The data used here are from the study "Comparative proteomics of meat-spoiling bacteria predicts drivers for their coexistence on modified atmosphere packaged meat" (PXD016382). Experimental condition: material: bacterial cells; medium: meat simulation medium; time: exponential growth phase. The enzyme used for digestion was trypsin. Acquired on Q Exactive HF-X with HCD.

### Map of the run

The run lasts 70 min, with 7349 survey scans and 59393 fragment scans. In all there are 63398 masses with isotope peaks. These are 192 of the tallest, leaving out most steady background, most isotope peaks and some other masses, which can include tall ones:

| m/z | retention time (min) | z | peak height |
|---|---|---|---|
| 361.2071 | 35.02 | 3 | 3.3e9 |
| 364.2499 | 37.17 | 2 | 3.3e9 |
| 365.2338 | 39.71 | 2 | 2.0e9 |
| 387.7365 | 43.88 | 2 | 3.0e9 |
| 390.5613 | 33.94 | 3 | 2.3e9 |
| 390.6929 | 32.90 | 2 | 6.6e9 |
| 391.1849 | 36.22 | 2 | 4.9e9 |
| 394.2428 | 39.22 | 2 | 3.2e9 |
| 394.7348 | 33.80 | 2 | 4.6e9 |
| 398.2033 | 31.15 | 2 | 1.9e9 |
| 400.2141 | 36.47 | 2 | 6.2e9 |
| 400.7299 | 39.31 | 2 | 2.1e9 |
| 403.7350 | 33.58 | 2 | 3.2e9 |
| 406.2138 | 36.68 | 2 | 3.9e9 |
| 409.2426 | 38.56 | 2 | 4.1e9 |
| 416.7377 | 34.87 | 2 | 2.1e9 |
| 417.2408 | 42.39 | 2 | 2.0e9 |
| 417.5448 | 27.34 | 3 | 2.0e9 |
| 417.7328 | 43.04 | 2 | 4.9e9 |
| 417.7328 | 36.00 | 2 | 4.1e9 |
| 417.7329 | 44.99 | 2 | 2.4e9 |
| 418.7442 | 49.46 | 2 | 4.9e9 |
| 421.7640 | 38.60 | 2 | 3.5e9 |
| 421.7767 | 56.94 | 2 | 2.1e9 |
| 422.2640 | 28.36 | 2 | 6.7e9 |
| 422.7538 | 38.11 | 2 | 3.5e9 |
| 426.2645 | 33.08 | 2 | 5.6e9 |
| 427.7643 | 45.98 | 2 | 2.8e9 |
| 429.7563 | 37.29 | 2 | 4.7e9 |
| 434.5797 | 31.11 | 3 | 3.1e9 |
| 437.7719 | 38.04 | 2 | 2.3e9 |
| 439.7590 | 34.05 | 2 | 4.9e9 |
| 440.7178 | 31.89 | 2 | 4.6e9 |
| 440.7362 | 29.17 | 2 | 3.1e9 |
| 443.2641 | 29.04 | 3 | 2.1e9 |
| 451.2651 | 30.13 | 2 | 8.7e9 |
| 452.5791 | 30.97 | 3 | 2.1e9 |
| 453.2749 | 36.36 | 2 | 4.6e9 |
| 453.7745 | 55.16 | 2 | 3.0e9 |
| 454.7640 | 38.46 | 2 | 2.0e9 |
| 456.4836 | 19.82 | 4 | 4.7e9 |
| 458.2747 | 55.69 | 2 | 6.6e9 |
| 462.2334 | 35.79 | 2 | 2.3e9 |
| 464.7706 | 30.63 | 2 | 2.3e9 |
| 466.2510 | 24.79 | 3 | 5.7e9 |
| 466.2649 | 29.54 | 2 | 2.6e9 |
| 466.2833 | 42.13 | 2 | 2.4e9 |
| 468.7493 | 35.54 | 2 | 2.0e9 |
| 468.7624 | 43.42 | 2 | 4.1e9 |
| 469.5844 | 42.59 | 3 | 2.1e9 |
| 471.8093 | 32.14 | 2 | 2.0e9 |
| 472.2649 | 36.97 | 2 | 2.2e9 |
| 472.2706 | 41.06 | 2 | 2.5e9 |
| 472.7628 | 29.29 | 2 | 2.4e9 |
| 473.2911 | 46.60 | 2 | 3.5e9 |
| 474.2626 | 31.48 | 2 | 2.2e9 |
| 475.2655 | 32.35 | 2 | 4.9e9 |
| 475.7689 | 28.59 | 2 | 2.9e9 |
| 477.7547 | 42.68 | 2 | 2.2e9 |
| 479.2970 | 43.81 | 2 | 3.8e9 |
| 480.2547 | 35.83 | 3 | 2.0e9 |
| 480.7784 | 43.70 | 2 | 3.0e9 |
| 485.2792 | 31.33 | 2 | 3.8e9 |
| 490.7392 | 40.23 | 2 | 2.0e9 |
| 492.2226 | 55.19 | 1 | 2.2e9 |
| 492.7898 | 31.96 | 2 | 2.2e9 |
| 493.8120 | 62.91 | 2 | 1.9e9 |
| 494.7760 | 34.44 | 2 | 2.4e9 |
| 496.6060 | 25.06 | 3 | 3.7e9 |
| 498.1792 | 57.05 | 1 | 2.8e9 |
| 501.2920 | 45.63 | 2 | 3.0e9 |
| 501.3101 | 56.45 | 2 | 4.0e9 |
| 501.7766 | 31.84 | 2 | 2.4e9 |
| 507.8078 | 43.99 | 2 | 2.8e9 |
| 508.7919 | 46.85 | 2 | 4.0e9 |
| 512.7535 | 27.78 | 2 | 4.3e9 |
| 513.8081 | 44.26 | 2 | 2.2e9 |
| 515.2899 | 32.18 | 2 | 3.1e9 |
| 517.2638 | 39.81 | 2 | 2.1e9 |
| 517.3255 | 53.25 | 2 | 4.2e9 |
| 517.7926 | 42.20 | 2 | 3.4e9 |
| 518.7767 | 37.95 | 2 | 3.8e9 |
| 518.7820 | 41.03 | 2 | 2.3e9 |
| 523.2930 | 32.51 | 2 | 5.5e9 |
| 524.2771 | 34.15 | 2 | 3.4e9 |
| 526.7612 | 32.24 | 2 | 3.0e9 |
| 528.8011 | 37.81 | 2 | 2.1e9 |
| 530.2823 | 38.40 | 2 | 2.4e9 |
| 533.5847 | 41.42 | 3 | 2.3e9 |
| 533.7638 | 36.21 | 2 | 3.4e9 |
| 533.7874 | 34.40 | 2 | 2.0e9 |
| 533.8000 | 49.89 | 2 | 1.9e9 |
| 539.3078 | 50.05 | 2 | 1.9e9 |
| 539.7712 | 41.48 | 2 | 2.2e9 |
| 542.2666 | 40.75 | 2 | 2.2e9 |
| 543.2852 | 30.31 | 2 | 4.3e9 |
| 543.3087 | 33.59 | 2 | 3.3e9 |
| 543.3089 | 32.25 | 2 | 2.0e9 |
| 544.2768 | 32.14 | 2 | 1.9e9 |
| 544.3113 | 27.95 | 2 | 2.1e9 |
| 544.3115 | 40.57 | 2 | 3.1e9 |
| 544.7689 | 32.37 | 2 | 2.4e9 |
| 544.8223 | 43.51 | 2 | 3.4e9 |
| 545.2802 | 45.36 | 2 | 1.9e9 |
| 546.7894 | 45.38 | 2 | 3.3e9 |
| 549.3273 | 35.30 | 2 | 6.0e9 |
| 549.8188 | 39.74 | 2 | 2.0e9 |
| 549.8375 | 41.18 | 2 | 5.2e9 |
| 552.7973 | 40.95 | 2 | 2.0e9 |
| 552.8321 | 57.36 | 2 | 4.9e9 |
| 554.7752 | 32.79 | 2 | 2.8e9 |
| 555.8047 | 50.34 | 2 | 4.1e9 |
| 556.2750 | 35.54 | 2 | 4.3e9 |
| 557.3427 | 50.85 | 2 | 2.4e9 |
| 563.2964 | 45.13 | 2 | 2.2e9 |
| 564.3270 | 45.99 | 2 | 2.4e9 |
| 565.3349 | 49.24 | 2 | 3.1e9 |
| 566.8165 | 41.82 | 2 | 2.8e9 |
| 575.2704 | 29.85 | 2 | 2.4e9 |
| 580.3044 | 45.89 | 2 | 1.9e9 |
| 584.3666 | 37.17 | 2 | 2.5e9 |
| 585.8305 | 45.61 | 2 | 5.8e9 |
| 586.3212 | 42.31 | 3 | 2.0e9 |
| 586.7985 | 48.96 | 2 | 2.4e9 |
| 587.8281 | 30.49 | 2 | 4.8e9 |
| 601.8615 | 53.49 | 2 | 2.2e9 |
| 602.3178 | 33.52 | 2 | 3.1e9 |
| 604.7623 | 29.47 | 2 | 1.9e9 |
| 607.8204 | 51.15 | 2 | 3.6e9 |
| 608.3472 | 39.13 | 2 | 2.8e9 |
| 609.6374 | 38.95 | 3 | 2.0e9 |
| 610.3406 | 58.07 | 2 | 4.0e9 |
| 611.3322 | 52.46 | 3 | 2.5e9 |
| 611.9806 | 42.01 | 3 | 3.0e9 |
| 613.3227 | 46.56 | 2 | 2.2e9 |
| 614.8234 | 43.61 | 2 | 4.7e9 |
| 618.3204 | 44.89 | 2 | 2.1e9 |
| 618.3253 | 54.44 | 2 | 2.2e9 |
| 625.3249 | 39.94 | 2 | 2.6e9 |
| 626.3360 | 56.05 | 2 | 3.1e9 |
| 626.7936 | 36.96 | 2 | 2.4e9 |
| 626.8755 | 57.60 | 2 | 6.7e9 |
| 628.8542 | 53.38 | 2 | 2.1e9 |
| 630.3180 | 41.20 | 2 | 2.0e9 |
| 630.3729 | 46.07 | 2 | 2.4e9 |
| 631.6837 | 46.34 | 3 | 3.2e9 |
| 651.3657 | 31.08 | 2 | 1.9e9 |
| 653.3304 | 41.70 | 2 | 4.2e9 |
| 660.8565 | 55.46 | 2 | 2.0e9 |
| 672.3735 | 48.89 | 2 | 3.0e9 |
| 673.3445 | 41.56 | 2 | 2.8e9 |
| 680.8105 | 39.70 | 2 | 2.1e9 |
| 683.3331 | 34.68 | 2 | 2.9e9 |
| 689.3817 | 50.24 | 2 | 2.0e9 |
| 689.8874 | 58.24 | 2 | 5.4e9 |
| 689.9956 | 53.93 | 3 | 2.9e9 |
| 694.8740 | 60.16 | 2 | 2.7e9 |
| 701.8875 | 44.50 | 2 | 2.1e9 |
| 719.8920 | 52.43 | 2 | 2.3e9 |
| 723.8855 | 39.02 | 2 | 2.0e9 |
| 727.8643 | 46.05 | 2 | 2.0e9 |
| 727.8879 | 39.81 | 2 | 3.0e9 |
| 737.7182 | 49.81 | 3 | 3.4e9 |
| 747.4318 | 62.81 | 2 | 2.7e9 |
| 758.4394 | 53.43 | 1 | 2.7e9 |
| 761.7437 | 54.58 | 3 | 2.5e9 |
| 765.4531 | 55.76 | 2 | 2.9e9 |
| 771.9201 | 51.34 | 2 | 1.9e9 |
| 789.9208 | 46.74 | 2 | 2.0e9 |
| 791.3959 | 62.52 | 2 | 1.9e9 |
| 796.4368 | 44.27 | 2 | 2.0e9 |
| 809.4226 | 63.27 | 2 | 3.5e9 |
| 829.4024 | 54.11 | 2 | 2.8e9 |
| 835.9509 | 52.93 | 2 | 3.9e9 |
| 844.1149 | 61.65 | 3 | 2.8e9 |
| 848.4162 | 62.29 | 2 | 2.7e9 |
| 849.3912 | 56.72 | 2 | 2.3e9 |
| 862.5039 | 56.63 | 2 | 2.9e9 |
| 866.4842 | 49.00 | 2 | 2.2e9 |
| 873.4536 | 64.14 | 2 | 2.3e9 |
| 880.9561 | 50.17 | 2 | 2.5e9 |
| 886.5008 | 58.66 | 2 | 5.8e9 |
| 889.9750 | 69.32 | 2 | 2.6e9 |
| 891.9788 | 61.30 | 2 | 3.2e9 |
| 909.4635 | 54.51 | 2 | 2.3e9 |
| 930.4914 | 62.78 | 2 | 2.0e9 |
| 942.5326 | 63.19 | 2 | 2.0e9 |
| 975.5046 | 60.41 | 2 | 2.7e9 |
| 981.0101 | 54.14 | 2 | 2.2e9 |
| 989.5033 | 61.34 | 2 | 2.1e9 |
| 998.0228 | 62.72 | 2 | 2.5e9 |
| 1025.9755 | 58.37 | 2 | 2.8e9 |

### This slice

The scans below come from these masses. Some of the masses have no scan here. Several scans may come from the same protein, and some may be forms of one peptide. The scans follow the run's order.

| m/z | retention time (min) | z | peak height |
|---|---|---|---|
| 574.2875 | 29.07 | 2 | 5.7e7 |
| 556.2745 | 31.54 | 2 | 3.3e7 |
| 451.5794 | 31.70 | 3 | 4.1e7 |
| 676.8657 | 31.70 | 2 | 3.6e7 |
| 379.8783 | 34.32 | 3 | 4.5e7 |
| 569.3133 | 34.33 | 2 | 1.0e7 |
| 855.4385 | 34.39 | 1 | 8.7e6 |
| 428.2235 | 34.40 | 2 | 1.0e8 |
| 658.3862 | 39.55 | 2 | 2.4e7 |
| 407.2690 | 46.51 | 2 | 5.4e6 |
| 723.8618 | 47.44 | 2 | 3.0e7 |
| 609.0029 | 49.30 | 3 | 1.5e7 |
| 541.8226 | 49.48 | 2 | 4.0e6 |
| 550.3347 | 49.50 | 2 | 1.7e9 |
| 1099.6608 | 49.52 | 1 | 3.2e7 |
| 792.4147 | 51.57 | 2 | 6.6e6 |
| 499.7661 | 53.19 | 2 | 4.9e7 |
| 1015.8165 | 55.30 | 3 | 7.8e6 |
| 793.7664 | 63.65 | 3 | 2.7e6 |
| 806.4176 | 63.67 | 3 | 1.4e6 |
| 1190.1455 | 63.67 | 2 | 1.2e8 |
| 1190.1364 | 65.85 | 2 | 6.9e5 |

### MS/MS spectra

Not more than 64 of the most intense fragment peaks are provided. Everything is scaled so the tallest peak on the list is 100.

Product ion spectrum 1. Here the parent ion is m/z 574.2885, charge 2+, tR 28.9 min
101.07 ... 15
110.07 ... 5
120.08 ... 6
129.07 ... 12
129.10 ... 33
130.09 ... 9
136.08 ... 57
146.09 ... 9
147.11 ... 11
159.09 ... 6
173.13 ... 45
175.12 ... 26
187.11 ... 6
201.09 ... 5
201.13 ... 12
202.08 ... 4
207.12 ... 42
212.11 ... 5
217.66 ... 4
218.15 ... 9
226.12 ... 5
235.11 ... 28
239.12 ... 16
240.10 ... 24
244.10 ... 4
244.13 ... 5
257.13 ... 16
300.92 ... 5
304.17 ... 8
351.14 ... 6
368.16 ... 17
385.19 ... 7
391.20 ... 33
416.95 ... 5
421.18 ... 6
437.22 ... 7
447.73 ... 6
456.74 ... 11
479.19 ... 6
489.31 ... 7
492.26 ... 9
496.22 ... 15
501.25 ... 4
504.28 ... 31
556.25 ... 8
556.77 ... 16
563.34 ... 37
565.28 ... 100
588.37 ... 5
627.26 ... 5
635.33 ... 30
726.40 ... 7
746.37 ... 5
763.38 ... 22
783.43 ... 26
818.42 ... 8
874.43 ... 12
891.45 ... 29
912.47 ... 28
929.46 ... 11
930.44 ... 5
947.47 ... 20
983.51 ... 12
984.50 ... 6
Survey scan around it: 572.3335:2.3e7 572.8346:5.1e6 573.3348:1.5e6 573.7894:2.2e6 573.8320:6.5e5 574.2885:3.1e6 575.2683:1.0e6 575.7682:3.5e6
Peaks accounted for:
  175.12 y1 +R
  304.17 y2 +E
  391.20 y3 +S
  504.28 y4 +L
  635.33 y5 +M
  763.38 y6 +Q
  891.45 y7 +Q
  257.13 b2 +QQ
  385.19 b3 +Q
  244.13 y4-NH3^2
  746.37 y6-NH3
  437.22 y7-H2O^2
  501.25 y8-H2O^2
  239.12 b2-H2O
  240.10 b2-NH3
  368.16 b3-NH3
  496.22 b4-NH3
  627.26 b5-NH3
  101.07 a1
  565.28 p-H2O^2
  173.13 LS-CO internal
  201.13 LS internal
Leading candidate: QQQQMLSER - 99%
Protein: DNA 3'-5' helicase (C122C_0276, A0A9Q3SV67)

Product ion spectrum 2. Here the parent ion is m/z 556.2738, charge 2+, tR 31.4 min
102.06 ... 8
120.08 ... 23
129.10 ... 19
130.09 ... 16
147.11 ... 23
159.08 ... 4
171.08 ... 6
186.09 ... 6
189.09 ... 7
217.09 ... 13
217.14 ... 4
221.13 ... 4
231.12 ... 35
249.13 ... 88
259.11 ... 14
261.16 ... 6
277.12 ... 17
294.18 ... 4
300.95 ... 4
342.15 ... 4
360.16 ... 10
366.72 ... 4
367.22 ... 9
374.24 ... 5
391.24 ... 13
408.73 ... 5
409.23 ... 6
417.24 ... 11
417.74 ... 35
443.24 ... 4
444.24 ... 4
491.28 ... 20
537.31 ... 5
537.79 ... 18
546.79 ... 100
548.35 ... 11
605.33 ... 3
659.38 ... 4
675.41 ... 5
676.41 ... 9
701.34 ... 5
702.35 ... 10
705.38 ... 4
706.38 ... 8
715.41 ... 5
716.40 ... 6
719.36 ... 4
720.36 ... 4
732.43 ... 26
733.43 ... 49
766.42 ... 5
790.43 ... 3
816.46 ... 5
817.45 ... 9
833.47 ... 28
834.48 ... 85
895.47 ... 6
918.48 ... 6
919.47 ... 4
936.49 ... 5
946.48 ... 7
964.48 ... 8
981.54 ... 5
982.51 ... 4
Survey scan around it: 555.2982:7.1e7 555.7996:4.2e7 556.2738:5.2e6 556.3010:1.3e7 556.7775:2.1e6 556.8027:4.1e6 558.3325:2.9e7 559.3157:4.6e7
Peaks accounted for:
  147.11 y1 +K
  261.16 y2 +N
  374.24 y3 +L
  537.31 y4 +Y
  766.42 y6 +TQ
  895.47 y7 +E
  217.09 b2 +TD
  129.10 y1-H2O
  130.09 y1-NH3
  189.09 a2
  102.06 immonium E
Leading candidate: TDETQYLNK - 90%
Protein: DNA 3'-5' helicase (C122C_0276, A0A9Q3SV67)
Likely co-fragmented peptide: EFTGQRPFK [z=2] - b2 277.12, y2 294.18, y3 391.24, y5 675.41, b6 719.36, y6 732.43, y7 833.47

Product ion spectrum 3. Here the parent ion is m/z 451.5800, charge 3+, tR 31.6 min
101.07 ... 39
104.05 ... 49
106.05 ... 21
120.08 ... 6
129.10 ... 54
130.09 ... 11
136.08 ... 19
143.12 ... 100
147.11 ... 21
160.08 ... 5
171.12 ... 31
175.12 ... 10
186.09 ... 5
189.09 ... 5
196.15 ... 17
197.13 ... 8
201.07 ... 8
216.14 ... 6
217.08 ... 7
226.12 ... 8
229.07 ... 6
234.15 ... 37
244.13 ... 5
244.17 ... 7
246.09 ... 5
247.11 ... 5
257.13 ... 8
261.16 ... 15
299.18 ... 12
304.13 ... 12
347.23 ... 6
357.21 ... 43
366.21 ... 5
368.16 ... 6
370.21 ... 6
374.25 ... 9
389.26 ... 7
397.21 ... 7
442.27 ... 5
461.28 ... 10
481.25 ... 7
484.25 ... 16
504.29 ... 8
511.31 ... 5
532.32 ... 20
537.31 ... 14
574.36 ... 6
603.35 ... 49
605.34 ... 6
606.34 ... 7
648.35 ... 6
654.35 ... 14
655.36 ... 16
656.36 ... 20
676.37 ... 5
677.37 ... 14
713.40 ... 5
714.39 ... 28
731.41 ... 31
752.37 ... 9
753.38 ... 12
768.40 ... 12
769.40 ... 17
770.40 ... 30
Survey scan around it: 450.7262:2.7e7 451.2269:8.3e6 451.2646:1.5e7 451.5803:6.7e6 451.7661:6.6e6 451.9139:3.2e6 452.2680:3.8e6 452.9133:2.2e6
Relative to scan 2, this peptide measures about 241.19 Da heavier. Recurring here: scan 2's y1, y2, y3 and y4.
Peaks accounted for:
  147.11 y1 +K
  261.16 y2 +N
  374.25 y3 +L
  537.31 y4 +Y
  130.09 y1-NH3
  244.13 y2-NH3
  648.35 y5-NH3
  136.08 immonium Y
Leading candidate: IKTDETQYLNK - 90%
Protein: DNA 3'-5' helicase (C122C_0276, A0A9Q3SV67)

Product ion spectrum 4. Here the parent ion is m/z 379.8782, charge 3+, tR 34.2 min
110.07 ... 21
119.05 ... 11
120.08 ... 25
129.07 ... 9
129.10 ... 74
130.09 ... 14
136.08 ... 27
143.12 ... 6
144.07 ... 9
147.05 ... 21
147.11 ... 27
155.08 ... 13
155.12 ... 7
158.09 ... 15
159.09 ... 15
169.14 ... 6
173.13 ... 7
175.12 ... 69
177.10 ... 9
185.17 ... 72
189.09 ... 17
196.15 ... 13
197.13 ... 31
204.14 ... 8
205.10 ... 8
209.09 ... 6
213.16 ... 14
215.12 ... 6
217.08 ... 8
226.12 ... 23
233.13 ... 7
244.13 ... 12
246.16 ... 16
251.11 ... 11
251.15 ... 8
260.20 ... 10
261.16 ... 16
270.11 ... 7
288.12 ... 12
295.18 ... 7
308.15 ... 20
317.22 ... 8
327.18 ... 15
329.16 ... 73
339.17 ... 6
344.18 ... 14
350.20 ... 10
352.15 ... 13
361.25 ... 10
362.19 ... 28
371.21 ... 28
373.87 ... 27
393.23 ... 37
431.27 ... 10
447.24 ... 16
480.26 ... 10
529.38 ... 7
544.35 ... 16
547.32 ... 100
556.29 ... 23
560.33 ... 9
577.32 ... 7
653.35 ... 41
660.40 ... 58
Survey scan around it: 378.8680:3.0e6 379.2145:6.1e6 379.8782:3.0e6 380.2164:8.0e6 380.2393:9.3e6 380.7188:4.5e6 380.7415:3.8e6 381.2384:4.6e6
Peaks accounted for:
  175.12 y1 +R
  246.16 y2 +A
  393.23 y3 +F
  556.29 y4 +Y
  653.35 y5 +P
  327.18 y5^2
  158.09 y1-NH3
  339.17 b3-H2O
  373.87 p-H2O^3
  120.08 immonium F
  136.08 immonium Y
Leading candidate: QIDKPYFAR - 99%
Protein: DNA 3'-5' helicase (C122C_0276, A0A9Q3SV67)

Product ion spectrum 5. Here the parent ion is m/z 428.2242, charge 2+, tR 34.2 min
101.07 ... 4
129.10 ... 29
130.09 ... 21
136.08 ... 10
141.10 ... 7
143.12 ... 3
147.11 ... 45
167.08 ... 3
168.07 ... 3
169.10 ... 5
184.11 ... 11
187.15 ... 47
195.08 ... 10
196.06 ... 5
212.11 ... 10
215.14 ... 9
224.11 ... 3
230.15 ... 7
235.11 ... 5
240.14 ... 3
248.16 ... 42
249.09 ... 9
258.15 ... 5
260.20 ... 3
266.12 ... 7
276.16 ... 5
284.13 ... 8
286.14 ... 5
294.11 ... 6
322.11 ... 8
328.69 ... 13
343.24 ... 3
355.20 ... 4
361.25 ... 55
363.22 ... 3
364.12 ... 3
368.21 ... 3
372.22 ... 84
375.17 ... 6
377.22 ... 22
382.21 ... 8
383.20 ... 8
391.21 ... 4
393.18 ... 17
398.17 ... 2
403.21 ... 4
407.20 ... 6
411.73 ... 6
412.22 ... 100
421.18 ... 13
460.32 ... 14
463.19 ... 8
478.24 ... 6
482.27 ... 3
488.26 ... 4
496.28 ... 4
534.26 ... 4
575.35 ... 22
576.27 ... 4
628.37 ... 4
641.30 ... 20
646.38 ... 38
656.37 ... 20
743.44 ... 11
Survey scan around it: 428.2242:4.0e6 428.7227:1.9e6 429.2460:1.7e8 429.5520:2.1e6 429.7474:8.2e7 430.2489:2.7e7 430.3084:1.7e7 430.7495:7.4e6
Peaks accounted for:
  147.11 y1 +K
  276.16 y2 +E
  407.20 y3 +M
  478.24 y4 +A
  641.30 y5 +Y
  215.14 b2 +TL
  129.10 y1-H2O
  130.09 y1-NH3
  258.15 y2-H2O
  187.15 a2
  136.08 immonium Y
Leading candidate: TLYAMEK - 90%
Protein: DNA 3'-5' helicase (C122C_0276, A0A9Q3SV67)

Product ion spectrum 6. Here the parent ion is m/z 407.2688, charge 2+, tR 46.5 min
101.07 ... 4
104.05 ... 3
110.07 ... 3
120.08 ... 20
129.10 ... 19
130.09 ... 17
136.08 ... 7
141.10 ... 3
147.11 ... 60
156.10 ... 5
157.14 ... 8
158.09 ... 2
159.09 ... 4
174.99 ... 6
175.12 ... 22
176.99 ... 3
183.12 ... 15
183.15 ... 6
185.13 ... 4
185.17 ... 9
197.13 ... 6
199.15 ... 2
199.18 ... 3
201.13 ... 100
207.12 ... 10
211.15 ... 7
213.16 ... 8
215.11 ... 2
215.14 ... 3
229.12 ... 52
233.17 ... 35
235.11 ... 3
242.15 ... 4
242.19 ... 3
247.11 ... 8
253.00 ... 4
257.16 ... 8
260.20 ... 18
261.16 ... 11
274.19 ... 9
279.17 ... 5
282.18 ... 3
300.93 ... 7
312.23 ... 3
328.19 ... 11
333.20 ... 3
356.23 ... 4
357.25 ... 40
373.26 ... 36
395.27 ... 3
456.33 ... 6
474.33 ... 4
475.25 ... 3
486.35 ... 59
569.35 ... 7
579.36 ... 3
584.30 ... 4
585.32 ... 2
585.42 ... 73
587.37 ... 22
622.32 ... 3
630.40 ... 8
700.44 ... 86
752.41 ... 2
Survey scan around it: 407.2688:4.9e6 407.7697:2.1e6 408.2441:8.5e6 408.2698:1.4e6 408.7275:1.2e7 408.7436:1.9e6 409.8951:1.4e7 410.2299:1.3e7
Peaks accounted for:
  175.12 y1 +R
  274.19 y2 +V
  373.26 y3 +V
  486.35 y4 +L
  585.42 y5 +V
  700.44 y6 +D
  229.12 b2 +ID
  328.19 b3 +V
  158.09 y1-NH3
  257.16 y2-NH3
  356.23 y3-NH3
  201.13 a2
  185.17 VL-CO internal
  199.15 VV internal
  213.16 VL internal
  215.11 DV internal
  312.23 VLV internal
Leading candidate: IDVLVVR - 99%
Protein: Universal stress protein (C122C_1532, A0A9Q3STZ4)

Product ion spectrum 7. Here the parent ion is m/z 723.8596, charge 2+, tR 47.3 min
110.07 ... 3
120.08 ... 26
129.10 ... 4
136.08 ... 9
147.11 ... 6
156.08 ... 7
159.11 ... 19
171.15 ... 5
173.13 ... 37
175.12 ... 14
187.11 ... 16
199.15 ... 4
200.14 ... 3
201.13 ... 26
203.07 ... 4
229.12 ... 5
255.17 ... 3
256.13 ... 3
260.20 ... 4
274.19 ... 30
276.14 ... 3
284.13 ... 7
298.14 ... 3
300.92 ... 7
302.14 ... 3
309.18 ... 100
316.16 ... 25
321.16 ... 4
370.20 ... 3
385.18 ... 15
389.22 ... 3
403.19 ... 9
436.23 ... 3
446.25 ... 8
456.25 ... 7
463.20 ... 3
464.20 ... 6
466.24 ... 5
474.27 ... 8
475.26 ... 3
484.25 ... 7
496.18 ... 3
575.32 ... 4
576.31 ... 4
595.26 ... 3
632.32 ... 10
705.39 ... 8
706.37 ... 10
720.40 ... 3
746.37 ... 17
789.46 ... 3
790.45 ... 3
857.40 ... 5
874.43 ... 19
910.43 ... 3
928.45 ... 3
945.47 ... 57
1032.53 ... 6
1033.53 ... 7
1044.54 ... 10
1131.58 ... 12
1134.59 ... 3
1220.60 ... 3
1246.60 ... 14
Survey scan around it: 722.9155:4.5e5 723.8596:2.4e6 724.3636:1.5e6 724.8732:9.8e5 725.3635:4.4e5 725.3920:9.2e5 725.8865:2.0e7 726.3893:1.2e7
Peaks accounted for:
  175.12 y1 +R
  274.19 y2 +V
  389.22 y3 +D
  632.32 y5 +WG
  746.37 y6 +N
  874.43 y7 +Q
  945.47 y8 +A
  1044.54 y9 +V
  1131.58 y10 +S
  1246.60 y11 +D
  201.13 b2 +SL
  316.16 b3 +D
  403.19 b4 +S
  857.40 y7-NH3
  928.45 y8-NH3
  298.14 b3-H2O
  385.18 b4-H2O
  484.25 b5-H2O
  173.13 a2
  159.11 SV-CO internal
  187.11 SV internal
  203.07 DS internal
  229.12 LD internal
  284.13 DSV-H2O internal
  302.14 DSV internal
Leading candidate: SLDSVAQNWGDVR - 99%
Protein: DNA 3'-5' helicase (C122C_0276, A0A9Q3SV67)

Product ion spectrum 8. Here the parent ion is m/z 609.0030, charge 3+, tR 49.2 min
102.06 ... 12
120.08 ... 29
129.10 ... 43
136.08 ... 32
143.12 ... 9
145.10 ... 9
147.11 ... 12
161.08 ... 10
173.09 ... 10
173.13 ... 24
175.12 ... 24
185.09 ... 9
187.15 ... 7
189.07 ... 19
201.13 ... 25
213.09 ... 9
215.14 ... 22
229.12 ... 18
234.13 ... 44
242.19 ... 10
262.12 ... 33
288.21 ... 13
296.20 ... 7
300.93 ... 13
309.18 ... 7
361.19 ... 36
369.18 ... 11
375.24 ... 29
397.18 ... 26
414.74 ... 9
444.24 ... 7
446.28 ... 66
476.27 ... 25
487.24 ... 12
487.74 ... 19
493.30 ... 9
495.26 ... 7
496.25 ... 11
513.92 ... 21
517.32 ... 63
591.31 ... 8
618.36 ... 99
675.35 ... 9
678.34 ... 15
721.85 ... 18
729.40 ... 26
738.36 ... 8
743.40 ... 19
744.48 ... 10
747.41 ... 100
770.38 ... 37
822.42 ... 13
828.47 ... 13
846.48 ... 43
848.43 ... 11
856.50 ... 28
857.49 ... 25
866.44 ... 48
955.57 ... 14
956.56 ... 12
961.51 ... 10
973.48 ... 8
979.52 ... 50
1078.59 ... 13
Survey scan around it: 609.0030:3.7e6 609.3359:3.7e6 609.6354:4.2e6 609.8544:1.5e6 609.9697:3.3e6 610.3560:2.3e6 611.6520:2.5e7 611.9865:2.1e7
Peaks accounted for:
  175.12 y1 +R
  288.21 y2 +I
  375.24 y3 +S
  446.28 y4 +A
  517.32 y5 +A
  618.36 y6 +T
  747.41 y7 +E
  846.48 y8 +V
  242.19 b2 +LK
  866.44 b8
  979.52 b9 +I
  1078.59 b10 +V
  729.40 y7-H2O
  828.47 y8-H2O
  414.74 y8-H2O^2
  848.43 b8-H2O
  961.51 b9-H2O
  145.10 TA-CO internal
  173.09 TA internal
  173.13 SI-CO internal
  201.13 SI internal
  229.12 VE internal
  102.06 immonium E
  136.08 immonium Y
Leading candidate: LKTDTYSGIVETAASIR - 98%
Protein: DNA 3'-5' helicase (C122C_0276, A0A9Q3SV67)

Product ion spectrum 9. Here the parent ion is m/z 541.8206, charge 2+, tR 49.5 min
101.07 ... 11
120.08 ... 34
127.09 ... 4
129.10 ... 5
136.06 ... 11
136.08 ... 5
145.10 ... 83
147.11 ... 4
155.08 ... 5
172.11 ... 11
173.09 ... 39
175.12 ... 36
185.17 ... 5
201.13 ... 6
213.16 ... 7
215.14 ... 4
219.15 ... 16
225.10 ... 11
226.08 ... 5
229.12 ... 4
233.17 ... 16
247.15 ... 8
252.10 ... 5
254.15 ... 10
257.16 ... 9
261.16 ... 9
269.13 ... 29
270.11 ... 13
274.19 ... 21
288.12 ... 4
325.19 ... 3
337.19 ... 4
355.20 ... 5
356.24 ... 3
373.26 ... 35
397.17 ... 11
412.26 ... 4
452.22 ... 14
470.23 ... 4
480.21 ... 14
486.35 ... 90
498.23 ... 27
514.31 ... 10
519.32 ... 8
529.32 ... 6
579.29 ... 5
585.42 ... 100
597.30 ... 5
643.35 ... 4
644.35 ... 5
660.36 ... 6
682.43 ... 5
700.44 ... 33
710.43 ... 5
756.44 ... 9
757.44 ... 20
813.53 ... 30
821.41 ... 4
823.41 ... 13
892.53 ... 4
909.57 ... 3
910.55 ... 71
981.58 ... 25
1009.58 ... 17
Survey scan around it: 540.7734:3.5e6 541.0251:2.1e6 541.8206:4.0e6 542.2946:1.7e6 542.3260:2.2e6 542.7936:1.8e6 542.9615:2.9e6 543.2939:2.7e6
Against scan 6, the neutral mass is about 269.10 Da heavier. The peaks in common include that scan's y1, y2, y3, y4, y5 and y6. Moved by the same mass: scan 6's b2 to 498.23 (b5 here), b3 to 597.30 (b6 here).
Peaks accounted for:
  175.12 y1 +R
  274.19 y2 +V
  373.26 y3 +V
  486.35 y4 +L
  585.42 y5 +V
  700.44 y6 +D
  813.53 y7 +I
  910.55 y8 +N(-17.03)
  981.58 y9 +A
  173.09 b2 +TA
  270.11 b3 +N(-17.03)
  498.23 b5 +ID
  597.30 b6 +V
  257.16 y2-NH3
  356.24 y3-NH3
  682.43 y6-H2O
  892.53 y8-H2O
  155.08 b2-H2O
  252.10 b3-H2O
  480.21 b5-H2O
  579.29 b6-H2O
  145.10 a2
  470.23 a5
  185.17 VL-CO internal
  201.13 ID-CO internal
  213.16 VL internal
  229.12 ID internal
  397.17 AN(-17.03)ID internal
Leading candidate: TAN(-17.03)IDVLVVR - 90%
Protein: Universal stress protein (C122C_1532, A0A9Q3STZ4)

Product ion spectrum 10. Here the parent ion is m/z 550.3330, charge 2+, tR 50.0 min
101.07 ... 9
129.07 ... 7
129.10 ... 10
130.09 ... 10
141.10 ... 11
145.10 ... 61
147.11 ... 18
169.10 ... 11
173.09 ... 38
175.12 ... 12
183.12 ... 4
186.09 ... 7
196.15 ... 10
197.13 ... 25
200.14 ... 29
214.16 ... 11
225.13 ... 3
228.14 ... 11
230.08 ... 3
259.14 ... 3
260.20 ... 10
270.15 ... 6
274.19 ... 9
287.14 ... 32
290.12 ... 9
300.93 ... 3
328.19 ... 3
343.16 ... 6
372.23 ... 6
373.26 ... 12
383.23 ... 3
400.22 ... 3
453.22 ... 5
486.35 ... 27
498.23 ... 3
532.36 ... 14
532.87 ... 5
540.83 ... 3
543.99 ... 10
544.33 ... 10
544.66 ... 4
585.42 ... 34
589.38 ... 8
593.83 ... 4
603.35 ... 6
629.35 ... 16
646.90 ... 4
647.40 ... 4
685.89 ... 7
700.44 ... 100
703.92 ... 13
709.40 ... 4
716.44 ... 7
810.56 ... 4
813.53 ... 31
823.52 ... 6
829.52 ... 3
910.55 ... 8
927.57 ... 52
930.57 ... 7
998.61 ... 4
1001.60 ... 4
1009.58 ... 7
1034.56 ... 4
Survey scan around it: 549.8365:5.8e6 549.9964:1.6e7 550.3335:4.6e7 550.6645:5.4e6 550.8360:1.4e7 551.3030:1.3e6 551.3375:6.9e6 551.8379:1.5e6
Relative to scan 9, this peptide measures about 17.02 Da heavier. Recurring here: that scan's b2, y1, y2, y3, y4, y5, y6 and y7. Shifted by that mass: that scan's b3 to 287.14, y8 to 927.57, y9 to 998.61.
Peaks accounted for:
  175.12 y1 +R
  274.19 y2 +V
  373.26 y3 +V
  486.35 y4 +L
  585.42 y5 +V
  700.44 y6 +D
  813.53 y7 +I
  927.57 y8 +N
  998.61 y9 +A
  173.09 b2 +TA
  287.14 b3 +N
  400.22 b4 +I
  910.55 y8-NH3
  498.23 b5-NH3
  709.40 b7-H2O
  145.10 a2
  259.14 a3
  372.23 a4
  186.09 AN internal
  200.14 NI-CO internal
  228.14 NI internal
  328.19 IDV internal
  343.16 NID internal
Leading candidate: TANIDVLVVR - 99%
Protein: Universal stress protein (C122C_1532, A0A9Q3STZ4)

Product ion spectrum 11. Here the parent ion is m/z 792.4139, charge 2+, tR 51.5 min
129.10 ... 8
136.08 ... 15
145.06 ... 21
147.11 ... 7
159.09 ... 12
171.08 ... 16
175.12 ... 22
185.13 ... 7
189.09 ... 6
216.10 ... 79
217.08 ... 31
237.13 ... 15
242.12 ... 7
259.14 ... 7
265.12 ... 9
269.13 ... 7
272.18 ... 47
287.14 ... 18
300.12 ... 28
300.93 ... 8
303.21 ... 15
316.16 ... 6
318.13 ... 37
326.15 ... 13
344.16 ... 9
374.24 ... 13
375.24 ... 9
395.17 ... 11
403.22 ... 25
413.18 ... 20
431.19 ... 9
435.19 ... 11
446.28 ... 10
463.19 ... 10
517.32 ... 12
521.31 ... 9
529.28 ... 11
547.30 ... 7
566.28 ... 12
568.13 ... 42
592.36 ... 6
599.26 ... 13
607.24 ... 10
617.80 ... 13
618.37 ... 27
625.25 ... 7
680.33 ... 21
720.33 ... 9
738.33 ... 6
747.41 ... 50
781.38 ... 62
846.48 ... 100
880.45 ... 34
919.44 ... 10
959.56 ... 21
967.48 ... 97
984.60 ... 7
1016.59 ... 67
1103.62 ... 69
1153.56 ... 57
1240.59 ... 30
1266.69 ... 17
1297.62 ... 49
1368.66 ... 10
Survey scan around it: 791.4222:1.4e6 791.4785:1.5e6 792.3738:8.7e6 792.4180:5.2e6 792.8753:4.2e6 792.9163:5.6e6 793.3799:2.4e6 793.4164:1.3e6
Relative to scan 8, the neutral mass is about 241.17 Da lighter. The peaks in common include scan 8's y1, y3, y4, y5, y7 and y8. Moved by the same mass: scan 8's b8 to 625.25 (b6 here).
Peaks accounted for:
  175.12 y1 +R
  375.24 y3 +SI
  446.28 y4 +A
  517.32 y5 +A
  747.41 y7 +ET
  846.48 y8 +V
  959.56 y9 +I
  1016.59 y10 +G
  1103.62 y11 +S
  1266.69 y12 +Y
  217.08 b2 +TD
  318.13 b3 +T
  625.25 b6 +YSG
  300.12 b3-H2O
  463.19 b4-H2O
  607.24 b6-H2O
  720.33 b7-H2O
  189.09 a2
  136.08 immonium Y
Leading candidate: TDTYSGIVETAASIR - 90%
Protein: DNA 3'-5' helicase (C122C_0276, A0A9Q3SV67)
Likely co-fragmented peptide: SGAAGSWSVTNYMPR [z=2] - b2 145.06, b3 216.10, y2 272.18, b4 287.14, y3 403.22, b6 431.19, y4 566.28, y5 680.33, y6 781.38, y7 880.45, y8 967.48, y9 1153.56, y10 1240.59, y11 1297.62

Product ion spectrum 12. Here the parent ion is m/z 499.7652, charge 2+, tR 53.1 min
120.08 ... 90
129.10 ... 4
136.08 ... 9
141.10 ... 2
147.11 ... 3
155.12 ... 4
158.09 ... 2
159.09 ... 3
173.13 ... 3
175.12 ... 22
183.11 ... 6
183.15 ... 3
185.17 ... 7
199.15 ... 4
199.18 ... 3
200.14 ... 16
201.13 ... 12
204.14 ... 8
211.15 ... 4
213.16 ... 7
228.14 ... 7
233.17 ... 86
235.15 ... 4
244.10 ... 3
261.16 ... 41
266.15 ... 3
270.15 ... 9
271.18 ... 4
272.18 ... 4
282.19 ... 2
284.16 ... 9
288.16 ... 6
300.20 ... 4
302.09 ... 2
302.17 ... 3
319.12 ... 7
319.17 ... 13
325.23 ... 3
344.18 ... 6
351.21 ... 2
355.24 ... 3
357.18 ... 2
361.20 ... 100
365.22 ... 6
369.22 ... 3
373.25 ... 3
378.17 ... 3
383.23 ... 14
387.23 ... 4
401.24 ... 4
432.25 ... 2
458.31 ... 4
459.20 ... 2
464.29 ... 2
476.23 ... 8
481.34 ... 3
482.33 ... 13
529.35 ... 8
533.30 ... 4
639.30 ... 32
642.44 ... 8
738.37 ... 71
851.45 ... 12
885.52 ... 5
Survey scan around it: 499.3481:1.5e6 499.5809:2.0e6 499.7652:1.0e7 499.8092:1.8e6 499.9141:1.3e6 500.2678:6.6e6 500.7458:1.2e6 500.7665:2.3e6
Peaks accounted for:
  175.12 y1 +R
  361.20 y2 +W
  476.23 y3 +D
  639.30 y4 +Y
  738.37 y5 +V
  851.45 y6 +L
  261.16 b2 +FL
  158.09 y1-NH3
  344.18 y2-NH3
  459.20 y3-NH3
  233.17 a2
  185.17 LV-CO internal
  213.16 LV internal
  378.17 VYD internal
  120.08 immonium F
  136.08 immonium Y
  159.09 immonium W
Leading candidate: FLVYDWR - 99%
Protein: DNA 3'-5' helicase (C122C_0276, A0A9Q3SV67)

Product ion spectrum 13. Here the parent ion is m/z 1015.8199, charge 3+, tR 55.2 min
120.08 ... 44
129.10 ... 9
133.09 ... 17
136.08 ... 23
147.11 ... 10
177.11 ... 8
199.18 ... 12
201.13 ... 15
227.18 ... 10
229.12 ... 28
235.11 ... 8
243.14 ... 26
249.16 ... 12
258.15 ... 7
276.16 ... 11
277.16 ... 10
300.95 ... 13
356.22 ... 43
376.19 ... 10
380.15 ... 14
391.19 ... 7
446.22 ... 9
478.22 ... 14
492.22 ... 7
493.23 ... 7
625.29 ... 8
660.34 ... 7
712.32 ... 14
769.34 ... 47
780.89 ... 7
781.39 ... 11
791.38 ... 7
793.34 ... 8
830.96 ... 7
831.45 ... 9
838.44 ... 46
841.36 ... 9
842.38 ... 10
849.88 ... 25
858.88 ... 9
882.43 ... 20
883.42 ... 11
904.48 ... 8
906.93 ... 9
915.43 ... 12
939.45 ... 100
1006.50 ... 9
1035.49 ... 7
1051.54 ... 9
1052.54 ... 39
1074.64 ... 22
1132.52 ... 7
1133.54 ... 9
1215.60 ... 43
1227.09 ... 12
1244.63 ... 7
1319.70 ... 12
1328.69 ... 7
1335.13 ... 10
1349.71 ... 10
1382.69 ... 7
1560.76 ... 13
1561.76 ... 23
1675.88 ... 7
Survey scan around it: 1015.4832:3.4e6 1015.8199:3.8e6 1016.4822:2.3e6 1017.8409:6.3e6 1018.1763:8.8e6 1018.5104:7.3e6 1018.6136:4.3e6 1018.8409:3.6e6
Peaks accounted for:
  147.11 y1 +K
  276.16 y2 +E
  391.19 y3 +D
  478.22 y4 +S
  625.29 y5 +F
  712.32 y6 +S
  769.34 y7 +G
  882.43 y8 +L
  939.45 y9 +G
  1052.54 y10 +I
  1215.60 y11 +Y
  1328.69 y12 +I
  1227.09 y22^2
  1335.13 y24^2 +SE
  229.12 b2 +ID
  376.19 b3 +F
  858.88 b15^2
  129.10 y1-H2O
  258.15 y2-H2O
  849.88 b15-H2O^2
  201.13 a2
  235.11 FS internal
  249.16 IY-CO internal
  277.16 IY internal
  492.22 QHPE internal
  120.08 immonium F
  136.08 immonium Y
Leading candidate: IDFSESTSQHPEQETIYIGLGSFSDEK picked at isotope +1 - 99%
Protein: DNA 3'-5' helicase (C122C_0276, A0A9Q3SV67)

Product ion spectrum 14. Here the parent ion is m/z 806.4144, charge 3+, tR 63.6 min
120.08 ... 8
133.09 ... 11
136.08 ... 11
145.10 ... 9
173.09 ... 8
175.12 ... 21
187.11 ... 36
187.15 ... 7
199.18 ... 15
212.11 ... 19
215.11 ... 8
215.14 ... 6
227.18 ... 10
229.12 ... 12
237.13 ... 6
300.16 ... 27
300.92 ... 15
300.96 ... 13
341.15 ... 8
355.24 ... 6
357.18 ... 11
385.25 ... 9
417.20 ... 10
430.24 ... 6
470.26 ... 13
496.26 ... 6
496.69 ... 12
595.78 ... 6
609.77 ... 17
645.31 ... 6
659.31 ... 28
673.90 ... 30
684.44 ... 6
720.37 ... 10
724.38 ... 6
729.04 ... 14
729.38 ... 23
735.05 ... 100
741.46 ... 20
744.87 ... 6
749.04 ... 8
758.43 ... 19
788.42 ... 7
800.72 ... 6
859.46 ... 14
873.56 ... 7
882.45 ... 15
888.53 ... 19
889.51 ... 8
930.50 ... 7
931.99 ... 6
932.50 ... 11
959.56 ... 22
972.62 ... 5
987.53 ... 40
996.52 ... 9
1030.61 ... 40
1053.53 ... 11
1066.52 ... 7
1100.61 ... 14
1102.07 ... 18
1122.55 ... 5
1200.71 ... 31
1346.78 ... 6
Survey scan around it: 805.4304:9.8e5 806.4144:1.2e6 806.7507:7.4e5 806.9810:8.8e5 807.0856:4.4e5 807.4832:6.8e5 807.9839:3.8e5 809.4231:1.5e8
Peaks accounted for:
  175.12 y1 +R
  758.43 y7
  859.46 y8 +T
  430.24 y8^2
  930.50 y9 +A
  987.53 y10 +G
  1100.61 y11 +I
  882.45 y17^2
  931.99 y18^2 +V
  996.52 y19^2 +E
  1053.53 y20^2 +N
  1102.07 y21^2 +P
  215.11 b2 +DV
  229.12 y4-NH3^2
  187.11 a2
  800.72 p-NH3^3
  300.16 AVE internal
  341.15 PNE internal
  932.50 y18^2 iso1
Leading candidate: DVPNEVNADIIVIGATGLNAVER, carrying a calcium ion in place of two protons (+37.947 Da) at an undetermined site - 90%
Protein: Universal stress protein (C122C_1532, A0A9Q3STZ4)

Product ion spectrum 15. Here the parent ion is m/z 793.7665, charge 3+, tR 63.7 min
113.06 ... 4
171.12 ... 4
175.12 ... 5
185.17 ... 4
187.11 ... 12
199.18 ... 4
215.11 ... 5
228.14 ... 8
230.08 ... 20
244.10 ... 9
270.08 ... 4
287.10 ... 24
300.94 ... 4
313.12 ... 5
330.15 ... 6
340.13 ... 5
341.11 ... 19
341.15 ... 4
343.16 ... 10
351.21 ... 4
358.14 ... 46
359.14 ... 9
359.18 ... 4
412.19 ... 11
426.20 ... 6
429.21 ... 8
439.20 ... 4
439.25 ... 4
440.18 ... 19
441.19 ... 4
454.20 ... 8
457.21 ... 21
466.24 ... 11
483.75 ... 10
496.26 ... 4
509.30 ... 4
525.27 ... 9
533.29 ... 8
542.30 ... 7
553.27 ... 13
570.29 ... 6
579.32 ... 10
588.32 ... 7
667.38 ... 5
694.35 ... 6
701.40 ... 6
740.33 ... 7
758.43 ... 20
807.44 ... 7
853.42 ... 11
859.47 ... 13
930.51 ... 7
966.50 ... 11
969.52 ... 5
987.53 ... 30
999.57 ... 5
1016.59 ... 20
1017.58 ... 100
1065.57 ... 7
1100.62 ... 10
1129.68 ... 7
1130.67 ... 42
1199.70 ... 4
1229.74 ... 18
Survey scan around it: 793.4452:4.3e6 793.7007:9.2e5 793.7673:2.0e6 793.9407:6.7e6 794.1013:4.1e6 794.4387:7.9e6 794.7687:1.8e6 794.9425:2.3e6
Compared with scan 14, this peptide measures about 37.94 Da lighter. The peaks in common include scan 14's b2, y1, y7, y8, y9, y10 and y11.
Peaks accounted for:
  175.12 y1 +R
  588.32 y5
  701.40 y6 +L
  351.21 y6^2
  758.43 y7 +G
  859.47 y8 +T
  930.51 y9 +A
  987.53 y10 +G
  1100.62 y11 +I
  1199.70 y12 +V
  215.11 b2 +DV
  426.20 b4 +PN
  969.52 y10-H2O
  542.30 y11-NH3^2
  187.11 a2
Leading candidate: DVPNEVNADIIVIGATGLNAVER - 90%
Protein: Universal stress protein (C122C_1532, A0A9Q3STZ4)
Likely co-fragmented peptide: NDGAVLPILDLNGFK [z=2] - b2 230.08, b3 287.10, b4 358.14, b5 457.21, b6 570.29, y9 1016.59, y10 1129.68

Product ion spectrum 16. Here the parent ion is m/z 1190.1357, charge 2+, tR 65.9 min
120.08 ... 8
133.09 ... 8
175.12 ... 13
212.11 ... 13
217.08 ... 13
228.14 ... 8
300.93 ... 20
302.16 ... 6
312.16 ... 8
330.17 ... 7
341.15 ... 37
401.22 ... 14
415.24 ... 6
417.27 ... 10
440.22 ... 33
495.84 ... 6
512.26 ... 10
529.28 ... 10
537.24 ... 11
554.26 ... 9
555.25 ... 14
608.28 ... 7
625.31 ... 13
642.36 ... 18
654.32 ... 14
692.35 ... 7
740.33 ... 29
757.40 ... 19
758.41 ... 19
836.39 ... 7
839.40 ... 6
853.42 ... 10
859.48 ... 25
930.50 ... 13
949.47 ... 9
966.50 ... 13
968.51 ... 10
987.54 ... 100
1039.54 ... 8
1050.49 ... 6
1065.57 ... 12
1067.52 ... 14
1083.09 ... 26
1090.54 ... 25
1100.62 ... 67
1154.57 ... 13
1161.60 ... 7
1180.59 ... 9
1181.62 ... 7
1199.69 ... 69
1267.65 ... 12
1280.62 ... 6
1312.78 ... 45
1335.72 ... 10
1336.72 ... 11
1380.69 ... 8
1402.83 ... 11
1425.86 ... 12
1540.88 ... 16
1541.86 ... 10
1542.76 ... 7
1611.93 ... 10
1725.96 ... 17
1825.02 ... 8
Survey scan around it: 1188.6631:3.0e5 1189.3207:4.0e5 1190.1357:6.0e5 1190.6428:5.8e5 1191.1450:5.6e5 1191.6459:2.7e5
Same neutral mass as scan 15, at another charge, but 2 min later. The peaks in common include that scan's y1, y7, y8, y9, y10, y11 and y12.
Peaks accounted for:
  175.12 y1 +R
  758.41 y7
  859.48 y8 +T
  930.50 y9 +A
  987.54 y10 +G
  1100.62 y11 +I
  1199.69 y12 +V
  1312.78 y13 +I
  1425.86 y14 +I
  1540.88 y15 +D
  1611.93 y16 +A
  1725.96 y17 +N
  1825.02 y18 +V
  1083.09 y21^2 +PNE
  312.16 b3 +DVP
  555.25 b5 +NE
  654.32 b6 +V
  839.40 b8 +NA
  1067.52 b10 +DI
  1180.59 b11 +I
  537.24 b5-H2O
  1050.49 b10-NH3
  1181.62 p-NH3^2
  212.11 PN internal
  228.14 LN internal
  341.15 PNE internal
  440.22 VPNE internal
  554.26 PNEVN internal
Leading candidate: DVPNEVNADIIVIGATGLNAVER - 90%
Protein: Universal stress protein (C122C_1532, A0A9Q3STZ4)

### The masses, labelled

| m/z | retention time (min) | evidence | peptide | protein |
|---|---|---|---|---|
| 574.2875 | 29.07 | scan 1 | QQQQMLSER | DNA 3'-5' helicase (A0A9Q3SV67) |
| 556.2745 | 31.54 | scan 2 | TDETQYLNK | DNA 3'-5' helicase (A0A9Q3SV67) |
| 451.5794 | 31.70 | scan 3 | IKTDETQYLNK | DNA 3'-5' helicase (A0A9Q3SV67) |
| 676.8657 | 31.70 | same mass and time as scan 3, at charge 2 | IKTDETQYLNK | DNA 3'-5' helicase (A0A9Q3SV67) |
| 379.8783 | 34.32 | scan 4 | QIDKPYFAR | DNA 3'-5' helicase (A0A9Q3SV67) |
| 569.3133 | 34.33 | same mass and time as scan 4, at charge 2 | QIDKPYFAR | DNA 3'-5' helicase (A0A9Q3SV67) |
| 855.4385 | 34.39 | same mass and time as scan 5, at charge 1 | TLYAMEK | DNA 3'-5' helicase (A0A9Q3SV67) |
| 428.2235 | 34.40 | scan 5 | TLYAMEK | DNA 3'-5' helicase (A0A9Q3SV67) |
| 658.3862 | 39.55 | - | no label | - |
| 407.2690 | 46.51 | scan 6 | IDVLVVR | Universal stress protein (A0A9Q3STZ4) |
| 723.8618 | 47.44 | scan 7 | SLDSVAQNWGDVR | DNA 3'-5' helicase (A0A9Q3SV67) |
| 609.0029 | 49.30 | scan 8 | LKTDTYSGIVETAASIR | DNA 3'-5' helicase (A0A9Q3SV67) |
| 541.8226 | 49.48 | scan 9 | TAN(-17.03)IDVLVVR | Universal stress protein (A0A9Q3STZ4) |
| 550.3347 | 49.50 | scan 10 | TANIDVLVVR | Universal stress protein (A0A9Q3STZ4) |
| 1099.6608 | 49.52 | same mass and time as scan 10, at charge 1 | TANIDVLVVR | Universal stress protein (A0A9Q3STZ4) |
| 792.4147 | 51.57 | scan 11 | TDTYSGIVETAASIR | DNA 3'-5' helicase (A0A9Q3SV67) |
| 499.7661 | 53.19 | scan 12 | FLVYDWR | DNA 3'-5' helicase (A0A9Q3SV67) |
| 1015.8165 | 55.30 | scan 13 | IDFSESTSQHPEQETIYIGLGSFSDEK picked at isotope +1 | DNA 3'-5' helicase (A0A9Q3SV67) |
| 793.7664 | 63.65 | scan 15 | DVPNEVNADIIVIGATGLNAVER | Universal stress protein (A0A9Q3STZ4) |
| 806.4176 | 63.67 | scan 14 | DVPNEVNADIIVIGATGLNAVER + a calcium ion in place of two protons (+37.947 Da) (site open) | Universal stress protein (A0A9Q3STZ4) |
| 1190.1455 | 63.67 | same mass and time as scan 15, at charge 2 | DVPNEVNADIIVIGATGLNAVER | Universal stress protein (A0A9Q3STZ4) |
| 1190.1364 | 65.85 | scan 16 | DVPNEVNADIIVIGATGLNAVER | Universal stress protein (A0A9Q3STZ4) |

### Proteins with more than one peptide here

- Scans 1, 2, 3, 4, 5, 7, 8, 11, 12 and 13: 10 peptides of DNA 3'-5' helicase (C122C_0276, A0A9Q3SV67). These scans cover residues 5-22, 37-75, 92-127 and 130-136 of its 789 residues.
- Scans 6, 9, 10, 14, 15 and 16: 3 peptides of Universal stress protein (C122C_1532, A0A9Q3STZ4). These scans cover residues 102-124 and 137-146 of its 147 residues.